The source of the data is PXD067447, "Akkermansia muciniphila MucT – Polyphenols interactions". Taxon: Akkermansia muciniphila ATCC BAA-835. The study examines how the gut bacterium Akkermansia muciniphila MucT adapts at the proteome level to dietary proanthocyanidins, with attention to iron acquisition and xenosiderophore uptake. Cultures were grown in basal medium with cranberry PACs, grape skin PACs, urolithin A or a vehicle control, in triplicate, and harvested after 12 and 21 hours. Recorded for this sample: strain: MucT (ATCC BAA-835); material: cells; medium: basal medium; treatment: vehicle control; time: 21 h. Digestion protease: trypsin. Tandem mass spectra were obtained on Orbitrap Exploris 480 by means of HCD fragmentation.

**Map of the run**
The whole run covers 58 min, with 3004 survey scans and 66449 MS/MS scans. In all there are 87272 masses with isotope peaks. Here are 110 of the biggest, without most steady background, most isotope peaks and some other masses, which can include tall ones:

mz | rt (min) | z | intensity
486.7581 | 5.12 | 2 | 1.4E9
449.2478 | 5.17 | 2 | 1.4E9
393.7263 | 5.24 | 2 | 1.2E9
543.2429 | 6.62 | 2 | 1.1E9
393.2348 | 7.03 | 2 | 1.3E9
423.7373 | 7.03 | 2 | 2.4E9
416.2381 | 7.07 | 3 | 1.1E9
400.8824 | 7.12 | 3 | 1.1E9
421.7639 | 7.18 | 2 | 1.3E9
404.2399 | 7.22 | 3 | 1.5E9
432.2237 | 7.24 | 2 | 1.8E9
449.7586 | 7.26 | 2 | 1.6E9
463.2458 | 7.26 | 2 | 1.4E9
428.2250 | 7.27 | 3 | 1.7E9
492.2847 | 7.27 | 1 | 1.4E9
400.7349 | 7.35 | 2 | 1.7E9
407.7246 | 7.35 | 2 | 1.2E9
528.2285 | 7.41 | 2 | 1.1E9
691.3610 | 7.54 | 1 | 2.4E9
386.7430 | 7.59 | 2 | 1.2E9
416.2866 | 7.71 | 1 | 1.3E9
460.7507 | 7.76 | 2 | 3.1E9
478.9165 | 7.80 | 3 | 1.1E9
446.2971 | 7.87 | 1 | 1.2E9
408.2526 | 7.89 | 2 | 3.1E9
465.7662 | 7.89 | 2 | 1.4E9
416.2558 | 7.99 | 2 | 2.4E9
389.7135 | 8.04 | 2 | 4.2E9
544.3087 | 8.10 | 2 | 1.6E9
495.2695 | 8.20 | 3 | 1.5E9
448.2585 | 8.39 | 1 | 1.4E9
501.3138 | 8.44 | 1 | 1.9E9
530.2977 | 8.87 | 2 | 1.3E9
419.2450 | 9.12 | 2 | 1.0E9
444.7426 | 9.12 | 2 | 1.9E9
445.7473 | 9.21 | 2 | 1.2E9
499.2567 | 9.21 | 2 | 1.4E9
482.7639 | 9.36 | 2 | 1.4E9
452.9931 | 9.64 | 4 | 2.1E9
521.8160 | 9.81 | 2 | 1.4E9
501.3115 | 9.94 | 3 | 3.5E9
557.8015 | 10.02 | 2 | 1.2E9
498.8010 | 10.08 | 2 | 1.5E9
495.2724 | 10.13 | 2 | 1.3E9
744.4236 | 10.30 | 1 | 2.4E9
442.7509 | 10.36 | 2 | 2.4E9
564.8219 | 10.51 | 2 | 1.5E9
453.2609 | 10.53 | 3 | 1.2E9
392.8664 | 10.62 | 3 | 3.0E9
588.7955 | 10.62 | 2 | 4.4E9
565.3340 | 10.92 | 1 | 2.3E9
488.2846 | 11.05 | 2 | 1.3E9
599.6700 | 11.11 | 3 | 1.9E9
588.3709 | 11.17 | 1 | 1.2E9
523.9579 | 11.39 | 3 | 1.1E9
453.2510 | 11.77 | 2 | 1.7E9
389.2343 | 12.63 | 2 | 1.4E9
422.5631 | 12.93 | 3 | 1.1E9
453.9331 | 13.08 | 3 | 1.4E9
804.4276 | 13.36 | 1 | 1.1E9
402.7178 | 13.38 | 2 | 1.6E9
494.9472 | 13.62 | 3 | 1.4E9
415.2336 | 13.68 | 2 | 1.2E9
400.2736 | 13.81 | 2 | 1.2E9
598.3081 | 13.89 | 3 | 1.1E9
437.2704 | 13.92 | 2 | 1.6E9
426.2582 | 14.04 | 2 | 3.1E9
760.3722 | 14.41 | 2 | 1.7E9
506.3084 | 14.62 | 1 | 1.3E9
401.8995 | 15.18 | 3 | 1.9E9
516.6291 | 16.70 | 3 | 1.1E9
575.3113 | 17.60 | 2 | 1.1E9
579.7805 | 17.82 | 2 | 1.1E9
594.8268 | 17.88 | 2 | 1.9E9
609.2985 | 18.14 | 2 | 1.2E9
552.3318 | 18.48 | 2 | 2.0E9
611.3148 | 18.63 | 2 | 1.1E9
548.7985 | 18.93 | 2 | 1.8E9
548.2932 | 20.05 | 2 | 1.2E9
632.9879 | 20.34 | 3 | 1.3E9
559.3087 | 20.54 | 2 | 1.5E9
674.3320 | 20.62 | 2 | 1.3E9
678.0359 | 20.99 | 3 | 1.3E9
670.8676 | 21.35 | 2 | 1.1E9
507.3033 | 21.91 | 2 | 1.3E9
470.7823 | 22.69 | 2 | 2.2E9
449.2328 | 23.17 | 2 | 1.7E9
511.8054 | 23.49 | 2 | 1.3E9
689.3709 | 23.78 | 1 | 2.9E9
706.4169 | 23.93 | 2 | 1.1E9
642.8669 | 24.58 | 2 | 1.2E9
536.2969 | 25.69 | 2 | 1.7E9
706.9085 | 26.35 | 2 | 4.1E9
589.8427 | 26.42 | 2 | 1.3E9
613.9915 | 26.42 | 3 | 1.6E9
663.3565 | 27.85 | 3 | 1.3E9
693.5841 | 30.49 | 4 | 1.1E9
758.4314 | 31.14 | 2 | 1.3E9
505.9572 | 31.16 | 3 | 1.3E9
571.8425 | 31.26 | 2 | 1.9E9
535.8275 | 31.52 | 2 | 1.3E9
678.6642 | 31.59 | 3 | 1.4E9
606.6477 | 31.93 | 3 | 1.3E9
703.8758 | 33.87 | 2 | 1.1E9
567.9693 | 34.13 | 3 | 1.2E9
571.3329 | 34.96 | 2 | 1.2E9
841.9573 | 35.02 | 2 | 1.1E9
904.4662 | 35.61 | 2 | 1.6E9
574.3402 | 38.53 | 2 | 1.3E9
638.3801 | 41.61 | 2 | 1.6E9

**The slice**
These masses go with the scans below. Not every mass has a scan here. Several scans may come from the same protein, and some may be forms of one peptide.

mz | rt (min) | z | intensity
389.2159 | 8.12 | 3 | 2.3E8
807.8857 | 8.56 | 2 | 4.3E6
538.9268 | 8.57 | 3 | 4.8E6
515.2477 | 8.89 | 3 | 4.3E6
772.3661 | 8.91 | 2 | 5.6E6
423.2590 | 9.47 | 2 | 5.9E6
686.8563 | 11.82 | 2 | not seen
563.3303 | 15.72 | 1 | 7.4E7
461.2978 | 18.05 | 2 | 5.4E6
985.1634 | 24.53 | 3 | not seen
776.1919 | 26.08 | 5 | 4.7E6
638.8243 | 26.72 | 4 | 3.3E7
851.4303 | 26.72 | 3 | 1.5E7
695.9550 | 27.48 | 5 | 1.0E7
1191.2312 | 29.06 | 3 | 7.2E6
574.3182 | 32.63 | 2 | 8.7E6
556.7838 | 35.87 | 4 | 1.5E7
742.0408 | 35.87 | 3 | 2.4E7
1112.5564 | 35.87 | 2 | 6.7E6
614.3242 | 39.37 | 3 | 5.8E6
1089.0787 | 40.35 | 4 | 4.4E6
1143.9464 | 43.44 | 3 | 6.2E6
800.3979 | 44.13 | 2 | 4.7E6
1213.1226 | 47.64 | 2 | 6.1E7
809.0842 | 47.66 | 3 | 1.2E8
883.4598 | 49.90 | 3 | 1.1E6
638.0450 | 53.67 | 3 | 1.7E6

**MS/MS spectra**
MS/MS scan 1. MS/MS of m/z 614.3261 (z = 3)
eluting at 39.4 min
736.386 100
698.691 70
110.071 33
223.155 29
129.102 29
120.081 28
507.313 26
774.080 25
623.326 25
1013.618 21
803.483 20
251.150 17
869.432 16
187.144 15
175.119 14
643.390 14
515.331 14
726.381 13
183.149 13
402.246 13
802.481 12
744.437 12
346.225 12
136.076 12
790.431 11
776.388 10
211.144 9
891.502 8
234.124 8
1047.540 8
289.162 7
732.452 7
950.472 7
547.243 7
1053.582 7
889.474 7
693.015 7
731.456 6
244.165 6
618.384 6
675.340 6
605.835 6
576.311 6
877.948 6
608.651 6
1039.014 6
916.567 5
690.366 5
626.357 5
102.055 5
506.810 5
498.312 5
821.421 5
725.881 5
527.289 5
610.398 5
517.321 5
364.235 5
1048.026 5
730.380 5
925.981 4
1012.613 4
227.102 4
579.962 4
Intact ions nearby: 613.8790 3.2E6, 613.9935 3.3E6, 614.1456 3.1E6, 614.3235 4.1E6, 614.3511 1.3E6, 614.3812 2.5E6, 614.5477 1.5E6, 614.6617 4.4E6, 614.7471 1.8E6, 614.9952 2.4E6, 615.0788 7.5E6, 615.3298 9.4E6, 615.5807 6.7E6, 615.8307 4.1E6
Peaks accounted for: 175.119 is y(1), 289.162 is y(2), 402.246 is y(3), 515.331 is y(4), 643.390 is y(5), 744.437 is y(6), 891.502 is y(7), 821.421 is b(7), 950.472 is b(8), 626.357 is y(5)-NH3, 608.651 is precursor-NH3^3, 102.055 is imm E, 120.081 is imm F, 136.076 is imm Y
Putative IDs: {"LKGMLDYEFTQLINR": 0.99}

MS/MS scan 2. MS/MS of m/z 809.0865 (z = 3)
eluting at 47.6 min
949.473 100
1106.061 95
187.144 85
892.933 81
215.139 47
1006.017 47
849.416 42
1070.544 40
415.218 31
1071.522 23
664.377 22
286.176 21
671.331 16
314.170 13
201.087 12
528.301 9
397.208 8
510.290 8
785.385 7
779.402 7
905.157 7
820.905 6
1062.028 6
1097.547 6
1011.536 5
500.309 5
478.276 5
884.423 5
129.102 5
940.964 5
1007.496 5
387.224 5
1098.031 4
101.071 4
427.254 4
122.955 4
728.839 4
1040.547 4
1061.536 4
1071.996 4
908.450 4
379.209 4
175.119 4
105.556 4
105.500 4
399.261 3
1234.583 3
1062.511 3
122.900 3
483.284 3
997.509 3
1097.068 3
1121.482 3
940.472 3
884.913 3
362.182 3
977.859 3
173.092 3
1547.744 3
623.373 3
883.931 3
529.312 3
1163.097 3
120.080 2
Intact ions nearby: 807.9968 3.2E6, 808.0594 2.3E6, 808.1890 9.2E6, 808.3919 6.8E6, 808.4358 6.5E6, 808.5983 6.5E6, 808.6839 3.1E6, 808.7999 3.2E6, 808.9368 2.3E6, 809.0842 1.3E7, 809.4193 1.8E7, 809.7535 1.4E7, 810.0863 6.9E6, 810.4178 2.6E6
Peaks accounted for: 175.119 is y(1), 379.209 is y(3), 478.276 is y(4), 664.377 is y(6), 779.402 is y(7), 908.450 is y(8), 671.331 is y(11)^2, 728.839 is y(12)^2, 785.385 is y(13)^2, 820.905 is y(14)^2, 849.416 is y(15)^2, 892.933 is y(16)^2, 949.473 is y(17)^2, 1006.017 is y(18)^2, 1070.544 is y(19)^2, 1106.061 is y(20)^2, 215.139 is b(2), 286.176 is b(3), 415.218 is b(4), 528.301 is b(5), 1097.547 is b(20)^2, 362.182 is y(3)-NH3, 883.931 is y(16)-H2O^2, 884.423 is y(16)-NH3^2, 940.472 is y(17)-H2O^2, 940.964 is y(17)-NH3^2, 997.509 is y(18)-NH3^2, 1061.536 is y(19)-H2O^2, 1062.028 is y(19)-NH3^2, 397.208 is b(4)-H2O, 510.290 is b(5)-H2O, 623.373 is b(6)-H2O, 187.144 is a(2), 387.224 is a(4), 500.309 is a(5), 173.092 is internal AE-CO, 201.087 is internal AE, 314.170 is internal LAE, 427.254 is internal LAEI, 120.080 is imm F
Putative IDs: {"TLAEILSGAIDRNYEDSVVFGR": 0.99}

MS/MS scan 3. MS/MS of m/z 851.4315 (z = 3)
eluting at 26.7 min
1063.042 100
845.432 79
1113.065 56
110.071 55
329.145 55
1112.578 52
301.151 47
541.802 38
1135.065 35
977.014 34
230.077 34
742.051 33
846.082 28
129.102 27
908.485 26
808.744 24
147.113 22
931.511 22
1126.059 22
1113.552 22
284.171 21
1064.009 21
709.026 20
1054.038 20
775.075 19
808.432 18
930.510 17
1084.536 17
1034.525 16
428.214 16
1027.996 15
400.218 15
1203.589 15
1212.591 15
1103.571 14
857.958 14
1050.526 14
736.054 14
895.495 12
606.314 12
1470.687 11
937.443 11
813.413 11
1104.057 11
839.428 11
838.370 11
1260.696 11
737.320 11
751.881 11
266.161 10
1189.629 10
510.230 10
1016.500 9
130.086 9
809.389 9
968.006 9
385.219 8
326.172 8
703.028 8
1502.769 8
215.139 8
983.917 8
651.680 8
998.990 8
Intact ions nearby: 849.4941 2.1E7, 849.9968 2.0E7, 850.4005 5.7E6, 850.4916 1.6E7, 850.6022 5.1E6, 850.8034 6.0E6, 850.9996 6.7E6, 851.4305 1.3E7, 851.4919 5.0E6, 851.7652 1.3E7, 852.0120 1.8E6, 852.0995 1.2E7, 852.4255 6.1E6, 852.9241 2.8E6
Peaks accounted for: 147.113 is y(1), 284.171 is y(2), 385.219 is y(3), 541.802 is y(9)^2, 1502.769 is y(13), 751.881 is y(13)^2, 808.432 is y(14)^2, 857.958 is y(15)^2, 908.485 is y(16)^2, 977.014 is y(17)^2, 1034.525 is y(18)^2, 1063.042 is y(19)^2, 1112.578 is y(20)^2, 775.075 is y(21)^3, 813.413 is y(22)^3, 230.077 is b(3), 329.145 is b(4), 428.214 is b(5), 737.320 is b(8), 838.370 is b(9), 937.443 is b(10), 1050.526 is b(11), 1470.687 is b(15), 1027.996 is b(20)^2, 1084.536 is b(21)^2, 1135.065 is b(22)^2, 1203.589 is b(23)^2, 129.102 is y(1)-H2O, 130.086 is y(1)-NH3, 266.161 is y(2)-H2O, 968.006 is y(17)-H2O^2, 1054.038 is y(19)-H2O^2, 1103.571 is y(20)-H2O^2, 1104.057 is y(20)-NH3^2, 1126.059 is b(22)-H2O^2, 301.151 is a(4), 400.218 is a(5), 845.432 is precursor-H2O^3, 215.139 is internal LT, 110.071 is imm H
Putative IDs: {"GGDVVGDHTVIFASDGERLELTHK": 0.99}

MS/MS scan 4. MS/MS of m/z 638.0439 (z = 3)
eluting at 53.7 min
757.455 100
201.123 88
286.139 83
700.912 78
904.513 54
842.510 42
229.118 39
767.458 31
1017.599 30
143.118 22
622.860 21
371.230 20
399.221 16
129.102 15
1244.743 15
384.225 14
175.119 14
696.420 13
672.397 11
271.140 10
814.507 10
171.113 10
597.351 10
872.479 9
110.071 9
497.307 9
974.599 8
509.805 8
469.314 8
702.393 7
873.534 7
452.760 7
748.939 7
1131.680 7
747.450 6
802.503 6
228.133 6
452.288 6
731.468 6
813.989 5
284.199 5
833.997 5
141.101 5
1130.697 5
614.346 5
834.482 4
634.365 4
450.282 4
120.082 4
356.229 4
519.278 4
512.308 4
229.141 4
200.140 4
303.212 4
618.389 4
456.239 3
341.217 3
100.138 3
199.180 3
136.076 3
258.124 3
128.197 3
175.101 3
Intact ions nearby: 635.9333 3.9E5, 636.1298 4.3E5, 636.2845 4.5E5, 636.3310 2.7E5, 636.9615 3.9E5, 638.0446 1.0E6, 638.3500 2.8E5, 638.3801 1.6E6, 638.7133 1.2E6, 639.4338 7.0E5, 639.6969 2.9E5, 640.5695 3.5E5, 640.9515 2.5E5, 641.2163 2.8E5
Peaks accounted for: 175.119 is y(1), 303.212 is y(2), 450.282 is y(3), 597.351 is y(4), 696.420 is y(5), 767.458 is y(6), 384.225 is y(6)^2, 904.513 is y(7), 452.760 is y(7)^2, 1017.599 is y(8), 1130.697 is y(9), 1244.743 is y(10), 622.860 is y(10)^2, 672.397 is y(11)^2, 700.912 is y(12)^2, 757.455 is y(13)^2, 813.989 is y(14)^2, 842.510 is y(15)^2, 229.118 is b(2), 286.139 is b(3), 399.221 is b(4), 512.308 is b(5), 614.346 is y(10)-NH3^2, 748.939 is y(13)-NH3^2, 833.997 is y(15)-NH3^2, 201.123 is a(2), 371.230 is a(4), 143.118 is internal LG-CO, 171.113 is internal LG, 200.140 is internal NI-CO, 228.133 is internal NI, 271.140 is internal GVN, 284.199 is internal LGI, 341.217 is internal NIL, 110.071 is imm H, 120.082 is imm F
Putative IDs: {"DLGILGVNILHAVFFKR": 0.99}

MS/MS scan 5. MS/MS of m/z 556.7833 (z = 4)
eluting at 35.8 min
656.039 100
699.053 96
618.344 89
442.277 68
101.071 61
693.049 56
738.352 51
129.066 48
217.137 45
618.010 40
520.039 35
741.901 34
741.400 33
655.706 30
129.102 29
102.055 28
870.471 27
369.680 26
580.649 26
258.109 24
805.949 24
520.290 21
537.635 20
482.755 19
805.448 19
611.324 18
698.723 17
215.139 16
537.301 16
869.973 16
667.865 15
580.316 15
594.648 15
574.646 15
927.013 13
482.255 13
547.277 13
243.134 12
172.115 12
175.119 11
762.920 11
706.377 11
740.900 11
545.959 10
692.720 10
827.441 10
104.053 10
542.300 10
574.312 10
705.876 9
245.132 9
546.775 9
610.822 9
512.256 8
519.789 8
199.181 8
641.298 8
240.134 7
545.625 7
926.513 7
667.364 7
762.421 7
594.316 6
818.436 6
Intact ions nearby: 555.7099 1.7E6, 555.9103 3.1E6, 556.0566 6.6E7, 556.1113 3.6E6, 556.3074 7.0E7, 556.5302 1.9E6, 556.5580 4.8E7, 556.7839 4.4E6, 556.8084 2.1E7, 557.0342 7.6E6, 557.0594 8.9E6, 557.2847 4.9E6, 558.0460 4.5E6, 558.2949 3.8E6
Peaks accounted for: 175.119 is y(1), 512.256 is y(4), 641.298 is y(5), 738.352 is y(6), 369.680 is y(6)^2, 245.132 is b(2), 217.137 is a(2), 102.055 is imm E, 104.053 is imm M
Putative IDs: {"MIAADEDIWKTLVPEEAHR": 0.90}

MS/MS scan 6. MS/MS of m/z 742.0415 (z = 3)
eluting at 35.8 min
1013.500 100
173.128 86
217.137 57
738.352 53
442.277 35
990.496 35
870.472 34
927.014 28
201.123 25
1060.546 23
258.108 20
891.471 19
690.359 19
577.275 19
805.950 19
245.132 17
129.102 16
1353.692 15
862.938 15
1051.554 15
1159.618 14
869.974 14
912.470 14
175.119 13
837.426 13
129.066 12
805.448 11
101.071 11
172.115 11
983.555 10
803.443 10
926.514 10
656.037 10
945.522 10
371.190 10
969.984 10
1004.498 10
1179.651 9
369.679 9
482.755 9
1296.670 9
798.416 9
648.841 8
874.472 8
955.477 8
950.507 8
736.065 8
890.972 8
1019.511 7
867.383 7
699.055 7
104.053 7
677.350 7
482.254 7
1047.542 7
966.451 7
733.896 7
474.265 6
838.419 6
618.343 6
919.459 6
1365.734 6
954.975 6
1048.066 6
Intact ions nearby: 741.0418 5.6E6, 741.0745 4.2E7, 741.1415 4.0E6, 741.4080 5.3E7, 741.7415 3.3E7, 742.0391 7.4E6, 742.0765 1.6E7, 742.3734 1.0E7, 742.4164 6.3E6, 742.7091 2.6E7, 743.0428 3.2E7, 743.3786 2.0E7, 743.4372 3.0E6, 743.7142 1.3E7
Same neutral mass as scan 5, at another charge and at about the same time. The peaks in common include that scan's b(2), y(1), y(6) and y(6)^2.
Peaks accounted for: 175.119 is y(1), 738.352 is y(6), 369.679 is y(6)^2, 837.426 is y(7), 950.507 is y(8), 1051.554 is y(9), 1179.651 is y(10), 1365.734 is y(11), 919.459 is y(15)^2, 954.975 is y(16)^2, 990.496 is y(17)^2, 245.132 is b(2), 217.137 is a(2), 258.108 is internal AAD, 371.190 is internal IAAD, 104.053 is imm M, 955.477 is y(16)^2+i
Putative IDs: {"MIAADEDIWKTLVPEEAHR": 0.99}
Probably co-isolated: TVSDVEELGHVDAALLCTPTR/3 at m/z 742.71, with 201.123 is b(2), 474.265 is y(4), 577.275 is y(5), 690.359 is y(6), 803.443 is y(7), 945.522 is y(9), 1060.546 is y(10), 1159.618 is y(11), 1296.670 is y(12), 1353.692 is y(13)

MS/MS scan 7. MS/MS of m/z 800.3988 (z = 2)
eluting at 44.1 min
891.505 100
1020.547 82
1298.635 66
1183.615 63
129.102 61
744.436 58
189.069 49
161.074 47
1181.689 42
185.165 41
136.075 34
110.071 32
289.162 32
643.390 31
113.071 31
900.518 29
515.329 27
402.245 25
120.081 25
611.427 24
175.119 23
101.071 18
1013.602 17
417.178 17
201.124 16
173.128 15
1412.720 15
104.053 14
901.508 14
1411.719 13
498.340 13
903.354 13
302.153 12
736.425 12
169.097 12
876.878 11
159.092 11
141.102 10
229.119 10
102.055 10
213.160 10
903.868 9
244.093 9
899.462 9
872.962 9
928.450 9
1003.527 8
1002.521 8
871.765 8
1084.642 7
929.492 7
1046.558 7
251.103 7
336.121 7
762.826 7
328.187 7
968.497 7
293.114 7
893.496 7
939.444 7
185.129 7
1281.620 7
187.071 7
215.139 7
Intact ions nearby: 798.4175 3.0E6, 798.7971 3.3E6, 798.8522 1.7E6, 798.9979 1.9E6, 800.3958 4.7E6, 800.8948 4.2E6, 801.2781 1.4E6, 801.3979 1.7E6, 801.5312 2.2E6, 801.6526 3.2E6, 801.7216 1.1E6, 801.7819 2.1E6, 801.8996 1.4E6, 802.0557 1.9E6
Relative to scan 1, this peptide measures about 241.17 Da lighter. Shared peaks include scan 1's y(1), y(2), y(3), y(4), y(5), y(6) and y(7).
Peaks accounted for: 175.119 is y(1), 289.162 is y(2), 402.245 is y(3), 515.329 is y(4), 643.390 is y(5), 744.436 is y(6), 891.505 is y(7), 1020.547 is y(8), 1183.615 is y(9), 1298.635 is y(10), 1411.719 is y(11), 189.069 is b(2), 302.153 is b(3), 417.178 is b(4), 1003.527 is y(8)-NH3, 1281.620 is y(10)-NH3, 161.074 is a(2), 201.124 is internal LD-CO, 229.119 is internal LD, 293.114 is internal YE, 101.071 is imm Q, 102.055 is imm E, 104.053 is imm M, 120.081 is imm F, 136.075 is imm Y, 1412.720 is y(11)+i
Putative IDs: {"GMLDYEFTQLINR": 0.99}

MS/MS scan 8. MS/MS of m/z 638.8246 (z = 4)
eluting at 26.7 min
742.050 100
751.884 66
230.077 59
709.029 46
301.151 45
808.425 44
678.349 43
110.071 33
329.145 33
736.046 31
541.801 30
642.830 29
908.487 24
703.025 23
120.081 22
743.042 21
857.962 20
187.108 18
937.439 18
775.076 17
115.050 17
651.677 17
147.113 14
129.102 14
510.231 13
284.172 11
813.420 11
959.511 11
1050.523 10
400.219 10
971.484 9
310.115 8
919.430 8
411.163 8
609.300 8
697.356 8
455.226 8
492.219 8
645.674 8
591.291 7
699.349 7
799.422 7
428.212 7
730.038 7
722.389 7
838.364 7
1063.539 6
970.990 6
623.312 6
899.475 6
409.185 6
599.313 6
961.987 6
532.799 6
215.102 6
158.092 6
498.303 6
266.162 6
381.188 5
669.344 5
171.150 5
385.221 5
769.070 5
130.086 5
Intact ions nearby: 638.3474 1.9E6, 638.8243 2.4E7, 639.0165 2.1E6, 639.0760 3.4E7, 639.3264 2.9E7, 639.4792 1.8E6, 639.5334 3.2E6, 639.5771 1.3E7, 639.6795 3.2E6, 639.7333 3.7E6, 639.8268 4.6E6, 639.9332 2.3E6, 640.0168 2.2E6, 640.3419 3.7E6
The same neutral mass as scan 3, in a different charge state and at about the same time. Recurring here: that scan's y(3), y(9)^2, y(13)^2, y(14)^2, y(15)^2, y(16)^2, y(21)^3 and y(22)^3.
Peaks accounted for: 147.113 is y(1), 284.172 is y(2), 385.221 is y(3), 498.303 is y(4), 541.801 is y(9)^2, 599.313 is y(10)^2, 642.830 is y(11)^2, 678.349 is y(12)^2, 751.884 is y(13)^2, 808.425 is y(14)^2, 857.962 is y(15)^2, 908.487 is y(16)^2, 651.677 is y(17)^3, 709.029 is y(19)^3, 742.050 is y(20)^3, 775.076 is y(21)^3, 813.420 is y(22)^3, 115.050 is b(2), 230.077 is b(3), 329.145 is b(4), 428.212 is b(5), 838.364 is b(9), 937.439 is b(10), 1050.523 is b(11), 129.102 is y(1)-H2O, 130.086 is y(1)-NH3, 266.162 is y(2)-H2O, 532.799 is y(9)-H2O^2, 669.344 is y(12)-H2O^2, 799.422 is y(14)-H2O^2, 899.475 is y(16)-H2O^2, 919.430 is b(10)-H2O, 301.151 is a(4), 400.219 is a(5), 187.108 is internal DV-CO, 215.102 is internal DV, 310.115 is internal GDH, 409.185 is internal VGDH, 411.163 is internal GDHT, 110.071 is imm H, 120.081 is imm F
Putative IDs: {"GGDVVGDHTVIFASDGERLELTHK": 0.99}

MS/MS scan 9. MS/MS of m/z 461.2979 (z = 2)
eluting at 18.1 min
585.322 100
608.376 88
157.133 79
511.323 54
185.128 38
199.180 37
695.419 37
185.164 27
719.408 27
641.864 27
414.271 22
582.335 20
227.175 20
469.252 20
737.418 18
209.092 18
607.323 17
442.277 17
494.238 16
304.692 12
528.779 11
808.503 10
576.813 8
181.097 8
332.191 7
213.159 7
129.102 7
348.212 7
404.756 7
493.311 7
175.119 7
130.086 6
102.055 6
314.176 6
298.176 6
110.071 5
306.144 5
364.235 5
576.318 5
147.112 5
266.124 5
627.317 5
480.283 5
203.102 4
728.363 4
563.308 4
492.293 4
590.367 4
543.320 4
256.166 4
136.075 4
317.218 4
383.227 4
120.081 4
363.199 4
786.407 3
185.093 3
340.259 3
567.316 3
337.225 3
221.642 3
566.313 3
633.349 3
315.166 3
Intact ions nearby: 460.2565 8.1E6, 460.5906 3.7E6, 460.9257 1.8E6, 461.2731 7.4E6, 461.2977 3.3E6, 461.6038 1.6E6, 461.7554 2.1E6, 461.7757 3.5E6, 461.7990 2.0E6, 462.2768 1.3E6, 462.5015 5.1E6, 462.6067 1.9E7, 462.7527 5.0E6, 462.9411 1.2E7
Peaks accounted for: 147.112 is y(1), 332.191 is y(3), 469.252 is y(4), 582.335 is y(5), 695.419 is y(6), 348.212 is y(6)^2, 808.503 is y(7), 404.756 is y(7)^2, 227.175 is b(2), 340.259 is b(3), 129.102 is y(1)-H2O, 130.086 is y(1)-NH3, 315.166 is y(3)-NH3, 199.180 is a(2), 364.235 is internal LLH, 492.293 is internal LLHQ, 110.071 is imm H
Putative IDs: {"LLLLHQGK": 0.99}
Probably co-isolated: AIEPPPGIK/2 at m/z 461.27, with 185.128 is b(2), 317.218 is y(3), 414.271 is y(4), 511.323 is y(5), 608.376 is y(6), 737.418 is y(7)

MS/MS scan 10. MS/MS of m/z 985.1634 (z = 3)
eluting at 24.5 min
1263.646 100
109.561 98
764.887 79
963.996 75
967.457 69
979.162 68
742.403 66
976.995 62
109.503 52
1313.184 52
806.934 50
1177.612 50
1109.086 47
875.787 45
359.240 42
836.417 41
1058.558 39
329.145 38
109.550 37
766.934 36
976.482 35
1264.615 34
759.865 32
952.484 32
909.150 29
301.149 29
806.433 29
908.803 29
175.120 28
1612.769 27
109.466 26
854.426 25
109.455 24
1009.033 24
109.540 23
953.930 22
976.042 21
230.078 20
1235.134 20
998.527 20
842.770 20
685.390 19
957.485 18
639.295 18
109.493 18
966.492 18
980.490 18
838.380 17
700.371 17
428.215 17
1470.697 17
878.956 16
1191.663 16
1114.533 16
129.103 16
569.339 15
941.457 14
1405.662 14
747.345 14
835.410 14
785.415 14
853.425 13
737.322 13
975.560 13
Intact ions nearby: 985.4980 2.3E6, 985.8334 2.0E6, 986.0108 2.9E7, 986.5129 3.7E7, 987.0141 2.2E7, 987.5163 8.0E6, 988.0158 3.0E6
Against scan 3, the neutral mass is about 401.20 Da heavier. Recurring here: scan 3's b(3), b(4), b(5), b(8), b(9) and b(15). Moved by the same mass, divided by the ion's charge: that scan's y(9)^2 to 742.403 (y(13)^2 here), y(13)^2 to 952.484 (y(17)^2 here), y(14)^2 to 1009.033 (y(18)^2 here), y(15)^2 to 1058.558 (y(19)^2 here), y(16)^2 to 1109.086 (y(20)^2 here).
Peaks accounted for: 175.120 is y(1), 742.403 is y(13)^2, 878.956 is y(16)^2, 952.484 is y(17)^2, 1009.033 is y(18)^2, 1058.558 is y(19)^2, 1109.086 is y(20)^2, 1177.612 is y(21)^2, 1235.134 is y(22)^2, 1263.646 is y(23)^2, 1313.184 is y(24)^2, 230.078 is b(3), 329.145 is b(4), 428.215 is b(5), 737.322 is b(8), 838.380 is b(9), 1470.697 is b(15), 301.149 is a(4), 979.162 is precursor-H2O^3
Putative IDs: {"GGDVVGDHTVIFASDGERLELTHKASSR": 0.90}

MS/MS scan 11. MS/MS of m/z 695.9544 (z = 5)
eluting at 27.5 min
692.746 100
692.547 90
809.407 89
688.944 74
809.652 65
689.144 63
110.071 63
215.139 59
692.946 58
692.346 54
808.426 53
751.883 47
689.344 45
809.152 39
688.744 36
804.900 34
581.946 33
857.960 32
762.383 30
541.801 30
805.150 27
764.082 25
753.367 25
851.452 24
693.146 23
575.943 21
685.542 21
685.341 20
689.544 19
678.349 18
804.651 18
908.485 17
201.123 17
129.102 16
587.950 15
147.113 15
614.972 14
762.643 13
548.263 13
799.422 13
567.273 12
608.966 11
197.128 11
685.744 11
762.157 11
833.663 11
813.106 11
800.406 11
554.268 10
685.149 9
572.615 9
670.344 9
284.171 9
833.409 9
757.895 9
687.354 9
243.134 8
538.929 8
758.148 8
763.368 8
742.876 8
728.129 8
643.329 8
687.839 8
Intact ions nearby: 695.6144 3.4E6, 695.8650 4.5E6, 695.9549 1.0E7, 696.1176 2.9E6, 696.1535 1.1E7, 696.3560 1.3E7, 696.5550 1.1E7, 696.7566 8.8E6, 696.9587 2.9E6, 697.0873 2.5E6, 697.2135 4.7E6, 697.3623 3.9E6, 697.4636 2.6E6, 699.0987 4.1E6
Compared with scan 3, this peptide measures about 923.46 Da heavier. The peaks in common include scan 3's y(1), y(2), y(9)^2, y(13)^2, y(14)^2, y(15)^2 and y(16)^2.
Peaks accounted for: 147.113 is y(1), 284.171 is y(2), 541.801 is y(9)^2, 678.349 is y(12)^2, 751.883 is y(13)^2, 808.426 is y(14)^2, 857.960 is y(15)^2, 908.485 is y(16)^2, 243.134 is b(2), 554.268 is b(16)^3, 587.950 is b(17)^3, 129.102 is y(1)-H2O, 742.876 is y(13)-H2O^2, 799.422 is y(14)-H2O^2, 753.367 is b(15)-H2O^2, 215.139 is a(2), 692.346 is precursor-H2O^5, 692.547 is precursor-NH3^5, 110.071 is imm H, 692.746 is precursor-NH3^5+i, 692.946 is precursor-NH3^5+2i, 693.146 is precursor-NH3^5+3i
Putative IDs: {"EIGMHSLRGGDVVGDHTVIFASDGERLELTHK": 0.90}

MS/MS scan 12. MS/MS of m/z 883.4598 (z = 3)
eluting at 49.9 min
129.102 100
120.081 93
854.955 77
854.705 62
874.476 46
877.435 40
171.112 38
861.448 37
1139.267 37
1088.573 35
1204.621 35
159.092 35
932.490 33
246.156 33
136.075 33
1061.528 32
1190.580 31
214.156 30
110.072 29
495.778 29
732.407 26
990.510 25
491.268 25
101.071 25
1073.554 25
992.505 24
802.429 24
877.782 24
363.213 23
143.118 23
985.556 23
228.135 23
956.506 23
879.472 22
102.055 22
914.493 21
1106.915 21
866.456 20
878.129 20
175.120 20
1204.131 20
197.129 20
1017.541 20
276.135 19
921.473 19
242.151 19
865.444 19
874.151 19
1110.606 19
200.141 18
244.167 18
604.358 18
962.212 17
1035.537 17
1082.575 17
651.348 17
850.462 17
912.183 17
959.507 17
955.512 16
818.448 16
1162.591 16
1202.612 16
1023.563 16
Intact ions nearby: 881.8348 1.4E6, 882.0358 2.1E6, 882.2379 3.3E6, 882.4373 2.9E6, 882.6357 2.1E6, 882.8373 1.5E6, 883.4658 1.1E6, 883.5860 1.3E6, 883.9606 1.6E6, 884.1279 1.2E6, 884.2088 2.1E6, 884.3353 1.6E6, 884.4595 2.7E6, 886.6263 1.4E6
Peaks accounted for: -
Putative IDs: no peptide assigned

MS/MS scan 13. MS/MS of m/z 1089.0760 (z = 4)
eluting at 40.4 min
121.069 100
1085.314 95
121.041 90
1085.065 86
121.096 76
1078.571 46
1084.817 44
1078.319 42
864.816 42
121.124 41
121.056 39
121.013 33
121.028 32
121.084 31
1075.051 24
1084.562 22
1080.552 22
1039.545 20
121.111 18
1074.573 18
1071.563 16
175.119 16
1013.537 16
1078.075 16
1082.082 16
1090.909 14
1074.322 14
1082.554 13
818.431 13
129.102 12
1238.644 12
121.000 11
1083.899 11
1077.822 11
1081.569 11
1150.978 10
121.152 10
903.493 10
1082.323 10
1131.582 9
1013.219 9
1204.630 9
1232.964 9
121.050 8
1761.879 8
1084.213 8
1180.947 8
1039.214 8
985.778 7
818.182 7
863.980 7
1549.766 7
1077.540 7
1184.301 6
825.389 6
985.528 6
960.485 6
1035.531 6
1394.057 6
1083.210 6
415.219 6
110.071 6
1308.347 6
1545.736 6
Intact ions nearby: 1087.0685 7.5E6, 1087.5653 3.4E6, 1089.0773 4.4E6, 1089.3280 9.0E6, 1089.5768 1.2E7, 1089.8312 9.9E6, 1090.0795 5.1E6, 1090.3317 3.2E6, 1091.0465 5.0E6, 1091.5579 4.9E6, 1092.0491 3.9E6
Peaks accounted for: 175.119 is y(1), 864.816 is y(24)^3, 415.219 is b(4), 1761.879 is b(16), 1039.214 is b(29)^3, 1071.563 is b(30)^3, 1180.947 is b(33)^3, 1084.562 is precursor-H2O^4, 1084.817 is precursor-NH3^4, 110.071 is imm H, 1039.545 is b(29)^3+i, 1085.065 is precursor-NH3^4+i, 1085.314 is precursor-NH3^4+2i
Putative IDs: {"TLAEILSGAIDRNYEDSVVFGREGLVGPRPAKEIGMHSLR": 0.60}

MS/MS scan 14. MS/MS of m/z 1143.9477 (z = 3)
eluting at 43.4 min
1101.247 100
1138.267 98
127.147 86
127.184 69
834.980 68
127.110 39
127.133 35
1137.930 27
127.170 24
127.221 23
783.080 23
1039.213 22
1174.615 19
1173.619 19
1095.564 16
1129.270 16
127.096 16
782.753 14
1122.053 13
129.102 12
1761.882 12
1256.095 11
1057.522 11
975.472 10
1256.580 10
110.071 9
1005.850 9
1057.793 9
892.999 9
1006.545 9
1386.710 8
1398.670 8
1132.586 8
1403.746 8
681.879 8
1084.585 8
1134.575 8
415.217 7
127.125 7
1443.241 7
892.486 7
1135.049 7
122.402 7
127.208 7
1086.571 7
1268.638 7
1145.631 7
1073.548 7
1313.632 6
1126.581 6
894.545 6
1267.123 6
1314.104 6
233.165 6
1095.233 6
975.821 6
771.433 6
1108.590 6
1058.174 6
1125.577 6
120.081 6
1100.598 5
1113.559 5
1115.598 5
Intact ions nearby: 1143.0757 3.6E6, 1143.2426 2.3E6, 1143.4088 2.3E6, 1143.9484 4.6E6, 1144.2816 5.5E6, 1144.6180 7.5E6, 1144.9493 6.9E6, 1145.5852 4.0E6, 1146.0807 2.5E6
Peaks accounted for: 894.545 is y(9), 834.980 is y(16)^2, 892.486 is y(17)^2, 1095.564 is y(20)^2, 1173.619 is y(21)^2, 415.217 is b(4), 1084.585 is b(11), 1761.882 is b(16), 1268.638 is b(23)^2, 129.102 is y(1)-H2O, 1086.571 is y(20)-H2O^2, 1386.710 is y(26)-NH3^2, 1443.241 is y(27)-NH3^2, 1137.930 is precursor-H2O^3, 1138.267 is precursor-NH3^3, 120.081 is imm F
Putative IDs: {"TLAEILSGAIDRNYEDSVVFGREGLVGPRPAK": 0.60}

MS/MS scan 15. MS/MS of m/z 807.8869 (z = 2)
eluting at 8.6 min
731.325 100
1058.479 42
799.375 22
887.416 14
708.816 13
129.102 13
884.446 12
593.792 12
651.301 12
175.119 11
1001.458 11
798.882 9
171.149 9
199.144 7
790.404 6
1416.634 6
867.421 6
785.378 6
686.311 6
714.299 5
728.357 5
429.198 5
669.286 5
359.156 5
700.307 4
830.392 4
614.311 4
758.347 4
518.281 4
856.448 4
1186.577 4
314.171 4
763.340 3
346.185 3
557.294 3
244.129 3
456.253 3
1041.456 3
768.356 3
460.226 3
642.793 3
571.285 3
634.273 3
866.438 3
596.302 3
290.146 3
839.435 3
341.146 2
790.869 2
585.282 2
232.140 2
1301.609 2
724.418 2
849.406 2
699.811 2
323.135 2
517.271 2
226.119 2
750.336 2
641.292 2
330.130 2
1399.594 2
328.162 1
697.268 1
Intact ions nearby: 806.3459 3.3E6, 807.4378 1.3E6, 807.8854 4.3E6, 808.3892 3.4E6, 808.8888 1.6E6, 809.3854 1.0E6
Peaks accounted for: 175.119 is y(1), 232.140 is y(2), 346.185 is y(3), 460.226 is y(4), 634.273 is y(5), 731.325 is y(6), 830.392 is y(7), 887.416 is y(8), 1001.458 is y(9), 1058.479 is y(10), 1186.577 is y(11), 593.792 is y(11)^2, 1301.609 is y(12), 651.301 is y(12)^2, 1416.634 is y(13), 708.816 is y(13)^2, 758.347 is y(14)^2, 199.144 is b(2), 314.171 is b(3), 429.198 is b(4), 557.294 is b(5), 614.311 is b(6), 728.357 is b(7), 785.378 is b(8), 884.446 is b(9), 714.299 is y(6)-NH3, 1041.456 is y(10)-NH3, 585.282 is y(11)-NH3^2, 642.793 is y(12)-NH3^2, 1399.594 is y(13)-NH3, 699.811 is y(13)-H2O^2, 700.307 is y(13)-NH3^2, 596.302 is b(6)-H2O, 768.356 is b(8)-NH3, 866.438 is b(9)-H2O, 867.421 is b(9)-NH3, 171.149 is a(2), 856.448 is a(9), 798.882 is precursor-H2O^2, 799.375 is precursor-NH3^2, 244.129 is internal DK, 328.162 is internal GNGV, 330.130 is internal VDD, 359.156 is internal DDK
Putative IDs: {"VVDDKGNGVPC[+71.0371]NNGR": 0.90}

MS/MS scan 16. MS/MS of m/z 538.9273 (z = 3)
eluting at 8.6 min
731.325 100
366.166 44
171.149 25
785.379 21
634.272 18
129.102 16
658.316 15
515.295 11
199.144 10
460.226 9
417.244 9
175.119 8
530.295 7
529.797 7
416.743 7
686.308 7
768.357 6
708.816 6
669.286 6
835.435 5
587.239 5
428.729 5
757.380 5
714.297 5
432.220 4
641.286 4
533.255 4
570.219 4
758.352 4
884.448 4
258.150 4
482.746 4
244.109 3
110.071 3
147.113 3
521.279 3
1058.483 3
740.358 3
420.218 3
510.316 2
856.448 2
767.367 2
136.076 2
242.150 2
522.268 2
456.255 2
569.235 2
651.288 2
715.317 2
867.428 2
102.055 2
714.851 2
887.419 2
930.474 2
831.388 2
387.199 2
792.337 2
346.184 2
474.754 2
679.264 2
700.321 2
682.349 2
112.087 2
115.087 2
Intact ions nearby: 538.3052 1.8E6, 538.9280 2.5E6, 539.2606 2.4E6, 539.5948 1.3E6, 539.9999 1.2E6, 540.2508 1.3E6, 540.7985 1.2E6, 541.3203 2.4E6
The same neutral mass as scan 15, in a different charge state and at about the same time. Shared peaks include that scan's y(3), y(4), y(5), y(6), y(8), y(10), y(13)^2 and y(14)^2.
Peaks accounted for: 175.119 is y(1), 346.184 is y(3), 460.226 is y(4), 634.272 is y(5), 731.325 is y(6), 366.166 is y(6)^2, 887.419 is y(8), 1058.483 is y(10), 708.816 is y(13)^2, 758.352 is y(14)^2, 199.144 is b(2), 785.379 is b(8), 884.448 is b(9), 714.297 is y(6)-NH3, 767.367 is b(8)-H2O, 768.357 is b(8)-NH3, 867.428 is b(9)-NH3, 171.149 is a(2), 757.380 is a(8), 856.448 is a(9), 533.255 is precursor-NH3^3, 112.087 is imm R-NH3
Putative IDs: {"VVDDKGNGVPC[+71.0371]NNGR": 0.90}

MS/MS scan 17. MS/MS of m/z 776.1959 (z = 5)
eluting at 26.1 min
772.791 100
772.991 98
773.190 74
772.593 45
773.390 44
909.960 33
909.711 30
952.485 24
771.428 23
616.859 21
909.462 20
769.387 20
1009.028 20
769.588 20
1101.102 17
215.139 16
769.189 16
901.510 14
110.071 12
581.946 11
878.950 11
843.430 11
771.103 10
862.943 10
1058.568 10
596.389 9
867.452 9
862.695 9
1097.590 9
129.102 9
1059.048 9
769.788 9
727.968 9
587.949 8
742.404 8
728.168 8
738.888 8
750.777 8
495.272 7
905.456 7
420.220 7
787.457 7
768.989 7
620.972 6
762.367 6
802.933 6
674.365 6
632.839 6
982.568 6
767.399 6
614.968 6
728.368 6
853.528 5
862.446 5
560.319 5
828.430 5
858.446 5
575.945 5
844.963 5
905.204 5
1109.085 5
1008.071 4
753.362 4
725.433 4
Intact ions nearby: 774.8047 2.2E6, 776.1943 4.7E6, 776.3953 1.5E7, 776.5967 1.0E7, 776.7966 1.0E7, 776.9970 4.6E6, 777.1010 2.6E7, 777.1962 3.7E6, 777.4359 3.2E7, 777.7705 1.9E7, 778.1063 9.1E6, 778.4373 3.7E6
Relative to scan 11, this peptide measures about 401.21 Da heavier. Shared peaks include scan 11's b(17)^3. Moved by the same mass, divided by the ion's charge: scan 11's y(9)^2 to 742.404 (y(13)^2 here), y(12)^2 to 878.950 (y(16)^2 here), y(13)^2 to 952.485 (y(17)^2 here), y(14)^2 to 1009.028 (y(18)^2 here), y(15)^2 to 1058.568 (y(19)^2 here).
Peaks accounted for: 420.220 is y(4), 742.404 is y(13)^2, 495.272 is y(13)^3, 843.430 is y(15)^2, 878.950 is y(16)^2, 952.485 is y(17)^2, 1009.028 is y(18)^2, 1058.568 is y(19)^2, 1109.085 is y(20)^2, 762.367 is b(15)^2, 587.949 is b(17)^3, 620.972 is b(18)^3, 753.362 is b(15)-H2O^2, 215.139 is a(2), 772.593 is precursor-H2O^5, 772.791 is precursor-NH3^5, 110.071 is imm H, 772.991 is precursor-NH3^5+i, 773.190 is precursor-NH3^5+2i, 773.390 is precursor-NH3^5+3i
Putative IDs: {"EIGMHSLRGGDVVGDHTVIFASDGERLELTHKASSR": 0.90}
Probably co-isolated: KGENVIDILDLHEKEPKPVR/3 at m/z 777.10, with 596.389 is y(5), 725.433 is y(6), 853.528 is y(7), 982.568 is y(8), 1097.590 is b(10)

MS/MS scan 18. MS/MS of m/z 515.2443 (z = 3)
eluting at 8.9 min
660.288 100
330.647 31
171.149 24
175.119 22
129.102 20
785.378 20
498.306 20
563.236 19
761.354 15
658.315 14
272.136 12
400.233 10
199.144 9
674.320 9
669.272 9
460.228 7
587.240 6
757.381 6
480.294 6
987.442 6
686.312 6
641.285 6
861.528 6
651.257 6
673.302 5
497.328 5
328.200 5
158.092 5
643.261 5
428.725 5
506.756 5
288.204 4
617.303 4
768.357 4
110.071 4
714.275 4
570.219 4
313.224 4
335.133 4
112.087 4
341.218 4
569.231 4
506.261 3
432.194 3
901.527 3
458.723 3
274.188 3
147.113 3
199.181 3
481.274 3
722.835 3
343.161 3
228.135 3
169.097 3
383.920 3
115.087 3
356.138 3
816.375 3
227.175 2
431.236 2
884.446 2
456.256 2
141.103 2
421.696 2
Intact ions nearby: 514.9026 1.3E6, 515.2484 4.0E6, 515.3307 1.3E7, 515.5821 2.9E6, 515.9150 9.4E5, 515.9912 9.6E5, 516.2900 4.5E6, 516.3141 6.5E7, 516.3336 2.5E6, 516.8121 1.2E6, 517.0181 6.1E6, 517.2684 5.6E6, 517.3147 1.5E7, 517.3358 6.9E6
Against scan 15, this peptide measures about 71.05 Da lighter. The peaks in common include that scan's b(2), b(8), b(9), y(1) and y(4). Shifted by that mass, divided by the ion's charge: that scan's y(5) to 563.236, y(6) to 660.288, y(8) to 816.375, y(10) to 987.442, y(13)^2 to 673.302.
Peaks accounted for: 175.119 is y(1), 460.228 is y(4), 563.236 is y(5), 660.288 is y(6), 330.647 is y(6)^2, 816.375 is y(8), 987.442 is y(10), 673.302 is y(13)^2, 722.835 is y(14)^2, 199.144 is b(2), 785.378 is b(8), 884.446 is b(9), 158.092 is y(1)-NH3, 643.261 is y(6)-NH3, 768.357 is b(8)-NH3, 171.149 is a(2), 757.381 is a(8), 112.087 is imm R-NH3
Putative IDs: {"VVDDKGNGVPCNNGR": 0.90}

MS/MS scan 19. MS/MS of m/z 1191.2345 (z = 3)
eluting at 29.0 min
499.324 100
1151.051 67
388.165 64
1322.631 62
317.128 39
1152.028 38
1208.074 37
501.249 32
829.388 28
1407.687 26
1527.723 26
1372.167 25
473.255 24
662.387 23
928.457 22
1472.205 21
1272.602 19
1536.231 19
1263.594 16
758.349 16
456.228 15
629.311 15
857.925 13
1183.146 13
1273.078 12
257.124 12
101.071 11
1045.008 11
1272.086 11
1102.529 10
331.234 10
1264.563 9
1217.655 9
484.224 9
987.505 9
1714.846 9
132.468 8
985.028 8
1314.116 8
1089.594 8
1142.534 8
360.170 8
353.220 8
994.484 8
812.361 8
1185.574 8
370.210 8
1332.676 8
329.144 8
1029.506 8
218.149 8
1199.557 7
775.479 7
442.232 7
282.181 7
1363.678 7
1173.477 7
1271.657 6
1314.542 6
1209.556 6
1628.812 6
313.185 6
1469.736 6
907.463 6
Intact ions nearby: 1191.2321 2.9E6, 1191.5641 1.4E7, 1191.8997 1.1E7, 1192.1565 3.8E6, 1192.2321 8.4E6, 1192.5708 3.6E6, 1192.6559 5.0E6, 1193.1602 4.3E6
Peaks accounted for: 218.149 is y(2), 331.234 is y(3), 499.324 is y(5), 662.387 is y(6), 775.479 is y(7), 1089.594 is y(10), 1217.655 is y(11), 1332.676 is y(12), 1469.736 is y(13), 1714.846 is y(16), 857.925 is y(16)^2, 907.463 is y(17)^2, 994.484 is y(18)^2, 1045.008 is y(19)^2, 1102.529 is y(20)^2, 1151.051 is y(21)^2, 1208.074 is y(22)^2, 1272.086 is y(23)^2, 1322.631 is y(24)^2, 1372.167 is y(25)^2, 1407.687 is y(26)^2, 1472.205 is y(27)^2, 1536.231 is y(28)^2, 317.128 is b(3), 388.165 is b(4), 501.249 is b(5), 629.311 is b(6), 758.349 is b(7), 829.388 is b(8), 928.457 is b(9), 1029.506 is b(10), 1142.534 is y(21)-NH3^2, 1199.557 is y(22)-NH3^2, 1263.594 is y(23)-NH3^2, 1314.116 is y(24)-NH3^2, 1527.723 is y(28)-NH3^2, 484.224 is b(5)-NH3, 812.361 is b(8)-NH3, 360.170 is a(4), 473.255 is a(5), 1185.574 is precursor-NH3^3, 257.124 is internal GQA, 282.181 is internal PAL, 313.185 is internal QAI, 329.144 is internal QEA, 353.220 is internal PALA, 370.210 is internal GQAI, 442.232 is internal AIQE, 101.071 is imm Q
Putative IDs: {"MGQAIQEAVTQNPDTC[+71.0371]VGSTHDQGQELYPALAK": 0.90}

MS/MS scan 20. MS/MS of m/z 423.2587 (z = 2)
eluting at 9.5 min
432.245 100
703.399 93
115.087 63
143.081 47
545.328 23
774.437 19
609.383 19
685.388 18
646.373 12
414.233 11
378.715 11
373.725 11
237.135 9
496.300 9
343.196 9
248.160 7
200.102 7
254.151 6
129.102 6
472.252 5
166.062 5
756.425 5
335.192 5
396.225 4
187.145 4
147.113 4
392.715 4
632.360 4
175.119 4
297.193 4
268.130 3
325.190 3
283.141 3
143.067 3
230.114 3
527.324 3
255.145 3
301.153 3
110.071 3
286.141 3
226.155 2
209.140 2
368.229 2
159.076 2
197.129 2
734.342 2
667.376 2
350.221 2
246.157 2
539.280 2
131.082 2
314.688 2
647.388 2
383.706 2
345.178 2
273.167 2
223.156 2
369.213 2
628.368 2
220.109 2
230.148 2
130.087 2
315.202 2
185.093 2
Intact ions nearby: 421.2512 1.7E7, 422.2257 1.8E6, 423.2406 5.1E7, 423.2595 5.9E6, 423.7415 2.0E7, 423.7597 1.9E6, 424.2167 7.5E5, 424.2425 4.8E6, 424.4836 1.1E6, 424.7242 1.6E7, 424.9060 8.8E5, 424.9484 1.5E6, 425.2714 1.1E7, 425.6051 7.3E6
Peaks accounted for: 175.119 is y(1), 496.300 is y(4), 609.383 is y(5), 373.725 is y(6)^2, 237.135 is b(2), 350.221 is b(3), 209.140 is a(2), 110.071 is imm H
Putative IDs: {"VHIAHLR": 0.50}
Probably co-isolated: AAGTLPSTK/2 at m/z 423.24, with 143.081 is b(2), 147.113 is y(1), 200.102 is b(3), 248.160 is y(2), 301.153 is b(4), 335.192 is y(3), 414.233 is b(5), 432.245 is y(4), 545.328 is y(5), 646.373 is y(6), 703.399 is y(7), 774.437 is y(8)

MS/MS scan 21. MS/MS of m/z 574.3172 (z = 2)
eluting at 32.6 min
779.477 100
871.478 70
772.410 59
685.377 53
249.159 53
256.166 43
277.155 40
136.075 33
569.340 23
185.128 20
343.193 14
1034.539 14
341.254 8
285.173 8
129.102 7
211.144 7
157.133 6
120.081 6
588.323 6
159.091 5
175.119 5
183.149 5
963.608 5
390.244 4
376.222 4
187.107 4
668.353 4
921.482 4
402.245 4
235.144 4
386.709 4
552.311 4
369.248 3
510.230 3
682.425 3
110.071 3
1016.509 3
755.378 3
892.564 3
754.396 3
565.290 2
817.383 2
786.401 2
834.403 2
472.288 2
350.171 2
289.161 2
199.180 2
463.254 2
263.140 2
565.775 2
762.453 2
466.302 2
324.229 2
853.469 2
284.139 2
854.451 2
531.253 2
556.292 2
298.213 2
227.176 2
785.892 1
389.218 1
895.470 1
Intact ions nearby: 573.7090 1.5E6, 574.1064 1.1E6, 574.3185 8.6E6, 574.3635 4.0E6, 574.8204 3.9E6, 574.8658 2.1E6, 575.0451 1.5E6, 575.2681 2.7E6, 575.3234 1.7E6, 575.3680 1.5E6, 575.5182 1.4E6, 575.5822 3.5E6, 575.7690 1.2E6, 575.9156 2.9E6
Peaks accounted for: 175.119 is y(1), 289.161 is y(2), 402.245 is y(3), 588.323 is y(4), 685.377 is y(5), 343.193 is y(5)^2, 772.410 is y(6), 386.709 is y(6)^2, 871.478 is y(7), 1034.539 is y(8), 277.155 is b(2), 376.222 is b(3), 463.254 is b(4), 668.353 is y(5)-NH3, 754.396 is y(6)-H2O, 755.378 is y(6)-NH3, 853.469 is y(7)-H2O, 854.451 is y(7)-NH3, 249.159 is a(2), 187.107 is internal VS, 235.144 is internal YV-CO, 263.140 is internal YV, 284.139 is internal PW, 350.171 is internal YVS, 136.075 is imm Y, 159.091 is imm W
Putative IDs: {"LYVSPWLNR": 0.99}
Probably co-isolated: LAALPLPPSIR/2 at m/z 574.36, with 185.128 is b(2), 256.166 is b(3), 369.248 is b(4), 466.302 is b(5), 472.288 is y(4), 569.340 is y(5), 682.425 is y(6), 779.477 is y(7), 892.564 is y(8)

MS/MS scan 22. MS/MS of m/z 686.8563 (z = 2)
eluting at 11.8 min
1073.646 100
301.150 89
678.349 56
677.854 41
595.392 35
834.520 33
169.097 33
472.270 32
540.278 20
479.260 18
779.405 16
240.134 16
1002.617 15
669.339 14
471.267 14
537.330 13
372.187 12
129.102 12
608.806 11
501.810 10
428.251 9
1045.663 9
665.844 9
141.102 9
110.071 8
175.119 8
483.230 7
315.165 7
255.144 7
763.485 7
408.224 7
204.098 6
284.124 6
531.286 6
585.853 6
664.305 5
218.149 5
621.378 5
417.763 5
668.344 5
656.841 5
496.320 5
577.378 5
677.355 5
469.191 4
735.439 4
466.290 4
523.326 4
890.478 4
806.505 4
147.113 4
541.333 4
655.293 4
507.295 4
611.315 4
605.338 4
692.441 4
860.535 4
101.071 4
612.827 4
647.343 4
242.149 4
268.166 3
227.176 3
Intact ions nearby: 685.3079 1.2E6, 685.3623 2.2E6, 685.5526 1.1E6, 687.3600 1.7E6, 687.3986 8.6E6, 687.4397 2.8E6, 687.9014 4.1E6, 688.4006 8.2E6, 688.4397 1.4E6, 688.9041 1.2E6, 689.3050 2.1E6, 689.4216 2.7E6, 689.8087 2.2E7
Peaks accounted for: 175.119 is y(1), 605.338 is y(5), 890.478 is y(7), 483.230 is b(4), 677.854 is precursor-H2O^2, 678.349 is precursor-NH3^2
Putative IDs: {"NRPDREPSVFR": 0.80}
Probably co-isolated: KKAPAVPAAPAAPAN/2 at m/z 687.40, with 204.098 is y(2), 301.150 is y(3), 372.187 is y(4), 540.278 is y(6), 595.392 is b(6), 611.315 is y(7), 692.441 is b(7), 763.485 is b(8), 779.405 is y(9), 834.520 is b(9), 1073.646 is b(12)

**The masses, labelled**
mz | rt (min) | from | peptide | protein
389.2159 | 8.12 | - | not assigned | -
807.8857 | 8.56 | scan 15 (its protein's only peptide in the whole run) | VVDDKGNGVPC[+71.0371]NNGR | PEP-CTERM protein-sorting domain-containing protein (B2UNS5) (rests on one peptide)
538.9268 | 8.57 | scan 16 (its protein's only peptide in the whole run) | VVDDKGNGVPC[+71.0371]NNGR | PEP-CTERM protein-sorting domain-containing protein (B2UNS5) (rests on one peptide)
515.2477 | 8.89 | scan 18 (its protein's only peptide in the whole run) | VVDDKGNGVPCNNGR | PEP-CTERM protein-sorting domain-containing protein (B2UNS5) (rests on one peptide)
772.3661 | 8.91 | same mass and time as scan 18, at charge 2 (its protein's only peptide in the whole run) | VVDDKGNGVPCNNGR | PEP-CTERM protein-sorting domain-containing protein (B2UNS5) (rests on one peptide)
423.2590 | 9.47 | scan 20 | VHIAHLR (only a guess) | Two component transcriptional regulator, winged helix family (B2UQC6), if the peptide is right
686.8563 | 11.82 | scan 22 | NRPDREPSVFR (uncertain) | Two component transcriptional regulator, winged helix family (B2UQC6), if the peptide is right
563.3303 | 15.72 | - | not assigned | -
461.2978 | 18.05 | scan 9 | LLLLHQGK | Two component transcriptional regulator, winged helix family (B2UQC6)
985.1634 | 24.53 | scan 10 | GGDVVGDHTVIFASDGERLELTHKASSR | dapB
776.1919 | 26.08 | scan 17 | EIGMHSLRGGDVVGDHTVIFASDGERLELTHKASSR | dapB
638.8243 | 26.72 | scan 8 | GGDVVGDHTVIFASDGERLELTHK | dapB
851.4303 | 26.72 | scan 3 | GGDVVGDHTVIFASDGERLELTHK | dapB
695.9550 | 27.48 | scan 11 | EIGMHSLRGGDVVGDHTVIFASDGERLELTHK | dapB
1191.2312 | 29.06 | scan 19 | MGQAIQEAVTQNPDTC[+71.0371]VGSTHDQGQELYPALAK | dapB
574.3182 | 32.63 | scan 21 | LYVSPWLNR | Nicotinate-nucleotide adenylyltransferase (B2UPQ5)
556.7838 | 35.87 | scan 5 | MIAADEDIWKTLVPEEAHR | Nicotinate-nucleotide adenylyltransferase (B2UPQ5)
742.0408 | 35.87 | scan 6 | MIAADEDIWKTLVPEEAHR | Nicotinate-nucleotide adenylyltransferase (B2UPQ5)
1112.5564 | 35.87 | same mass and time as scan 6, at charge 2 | MIAADEDIWKTLVPEEAHR | Nicotinate-nucleotide adenylyltransferase (B2UPQ5)
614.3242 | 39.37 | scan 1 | LKGMLDYEFTQLINR | Nicotinate-nucleotide adenylyltransferase (B2UPQ5)
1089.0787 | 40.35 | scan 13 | TLAEILSGAIDRNYEDSVVFGREGLVGPRPAKEIGMHSLR (uncertain) | dapB, if the peptide is right
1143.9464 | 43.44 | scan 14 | TLAEILSGAIDRNYEDSVVFGREGLVGPRPAK (uncertain) | dapB, if the peptide is right
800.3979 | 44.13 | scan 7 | GMLDYEFTQLINR | Nicotinate-nucleotide adenylyltransferase (B2UPQ5)
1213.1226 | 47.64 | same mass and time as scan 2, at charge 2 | TLAEILSGAIDRNYEDSVVFGR | dapB
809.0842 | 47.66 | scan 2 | TLAEILSGAIDRNYEDSVVFGR | dapB
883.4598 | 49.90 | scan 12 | not assigned | -
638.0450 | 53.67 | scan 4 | DLGILGVNILHAVFFKR | Nicotinate-nucleotide adenylyltransferase (B2UPQ5)

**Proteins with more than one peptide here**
- Scans 1, 4, 5, 6, 7 and 21: 5 peptides of Nicotinate-nucleotide adenylyltransferase (Amuc_2124, B2UPQ5). These scans cover residues 77-91, 156-172, 379-387 and 438-456 of its 462 residues.
- Scans 2, 3, 8, 10, 11, 17 and 19: 6 peptides of 4-hydroxy-tetrahydrodipicolinate reductase (dapB, B2UMF1). These scans cover residues 13-45, 146-167 and 178-213 of its 246 residues. Scans 13 and 14 may belong here too.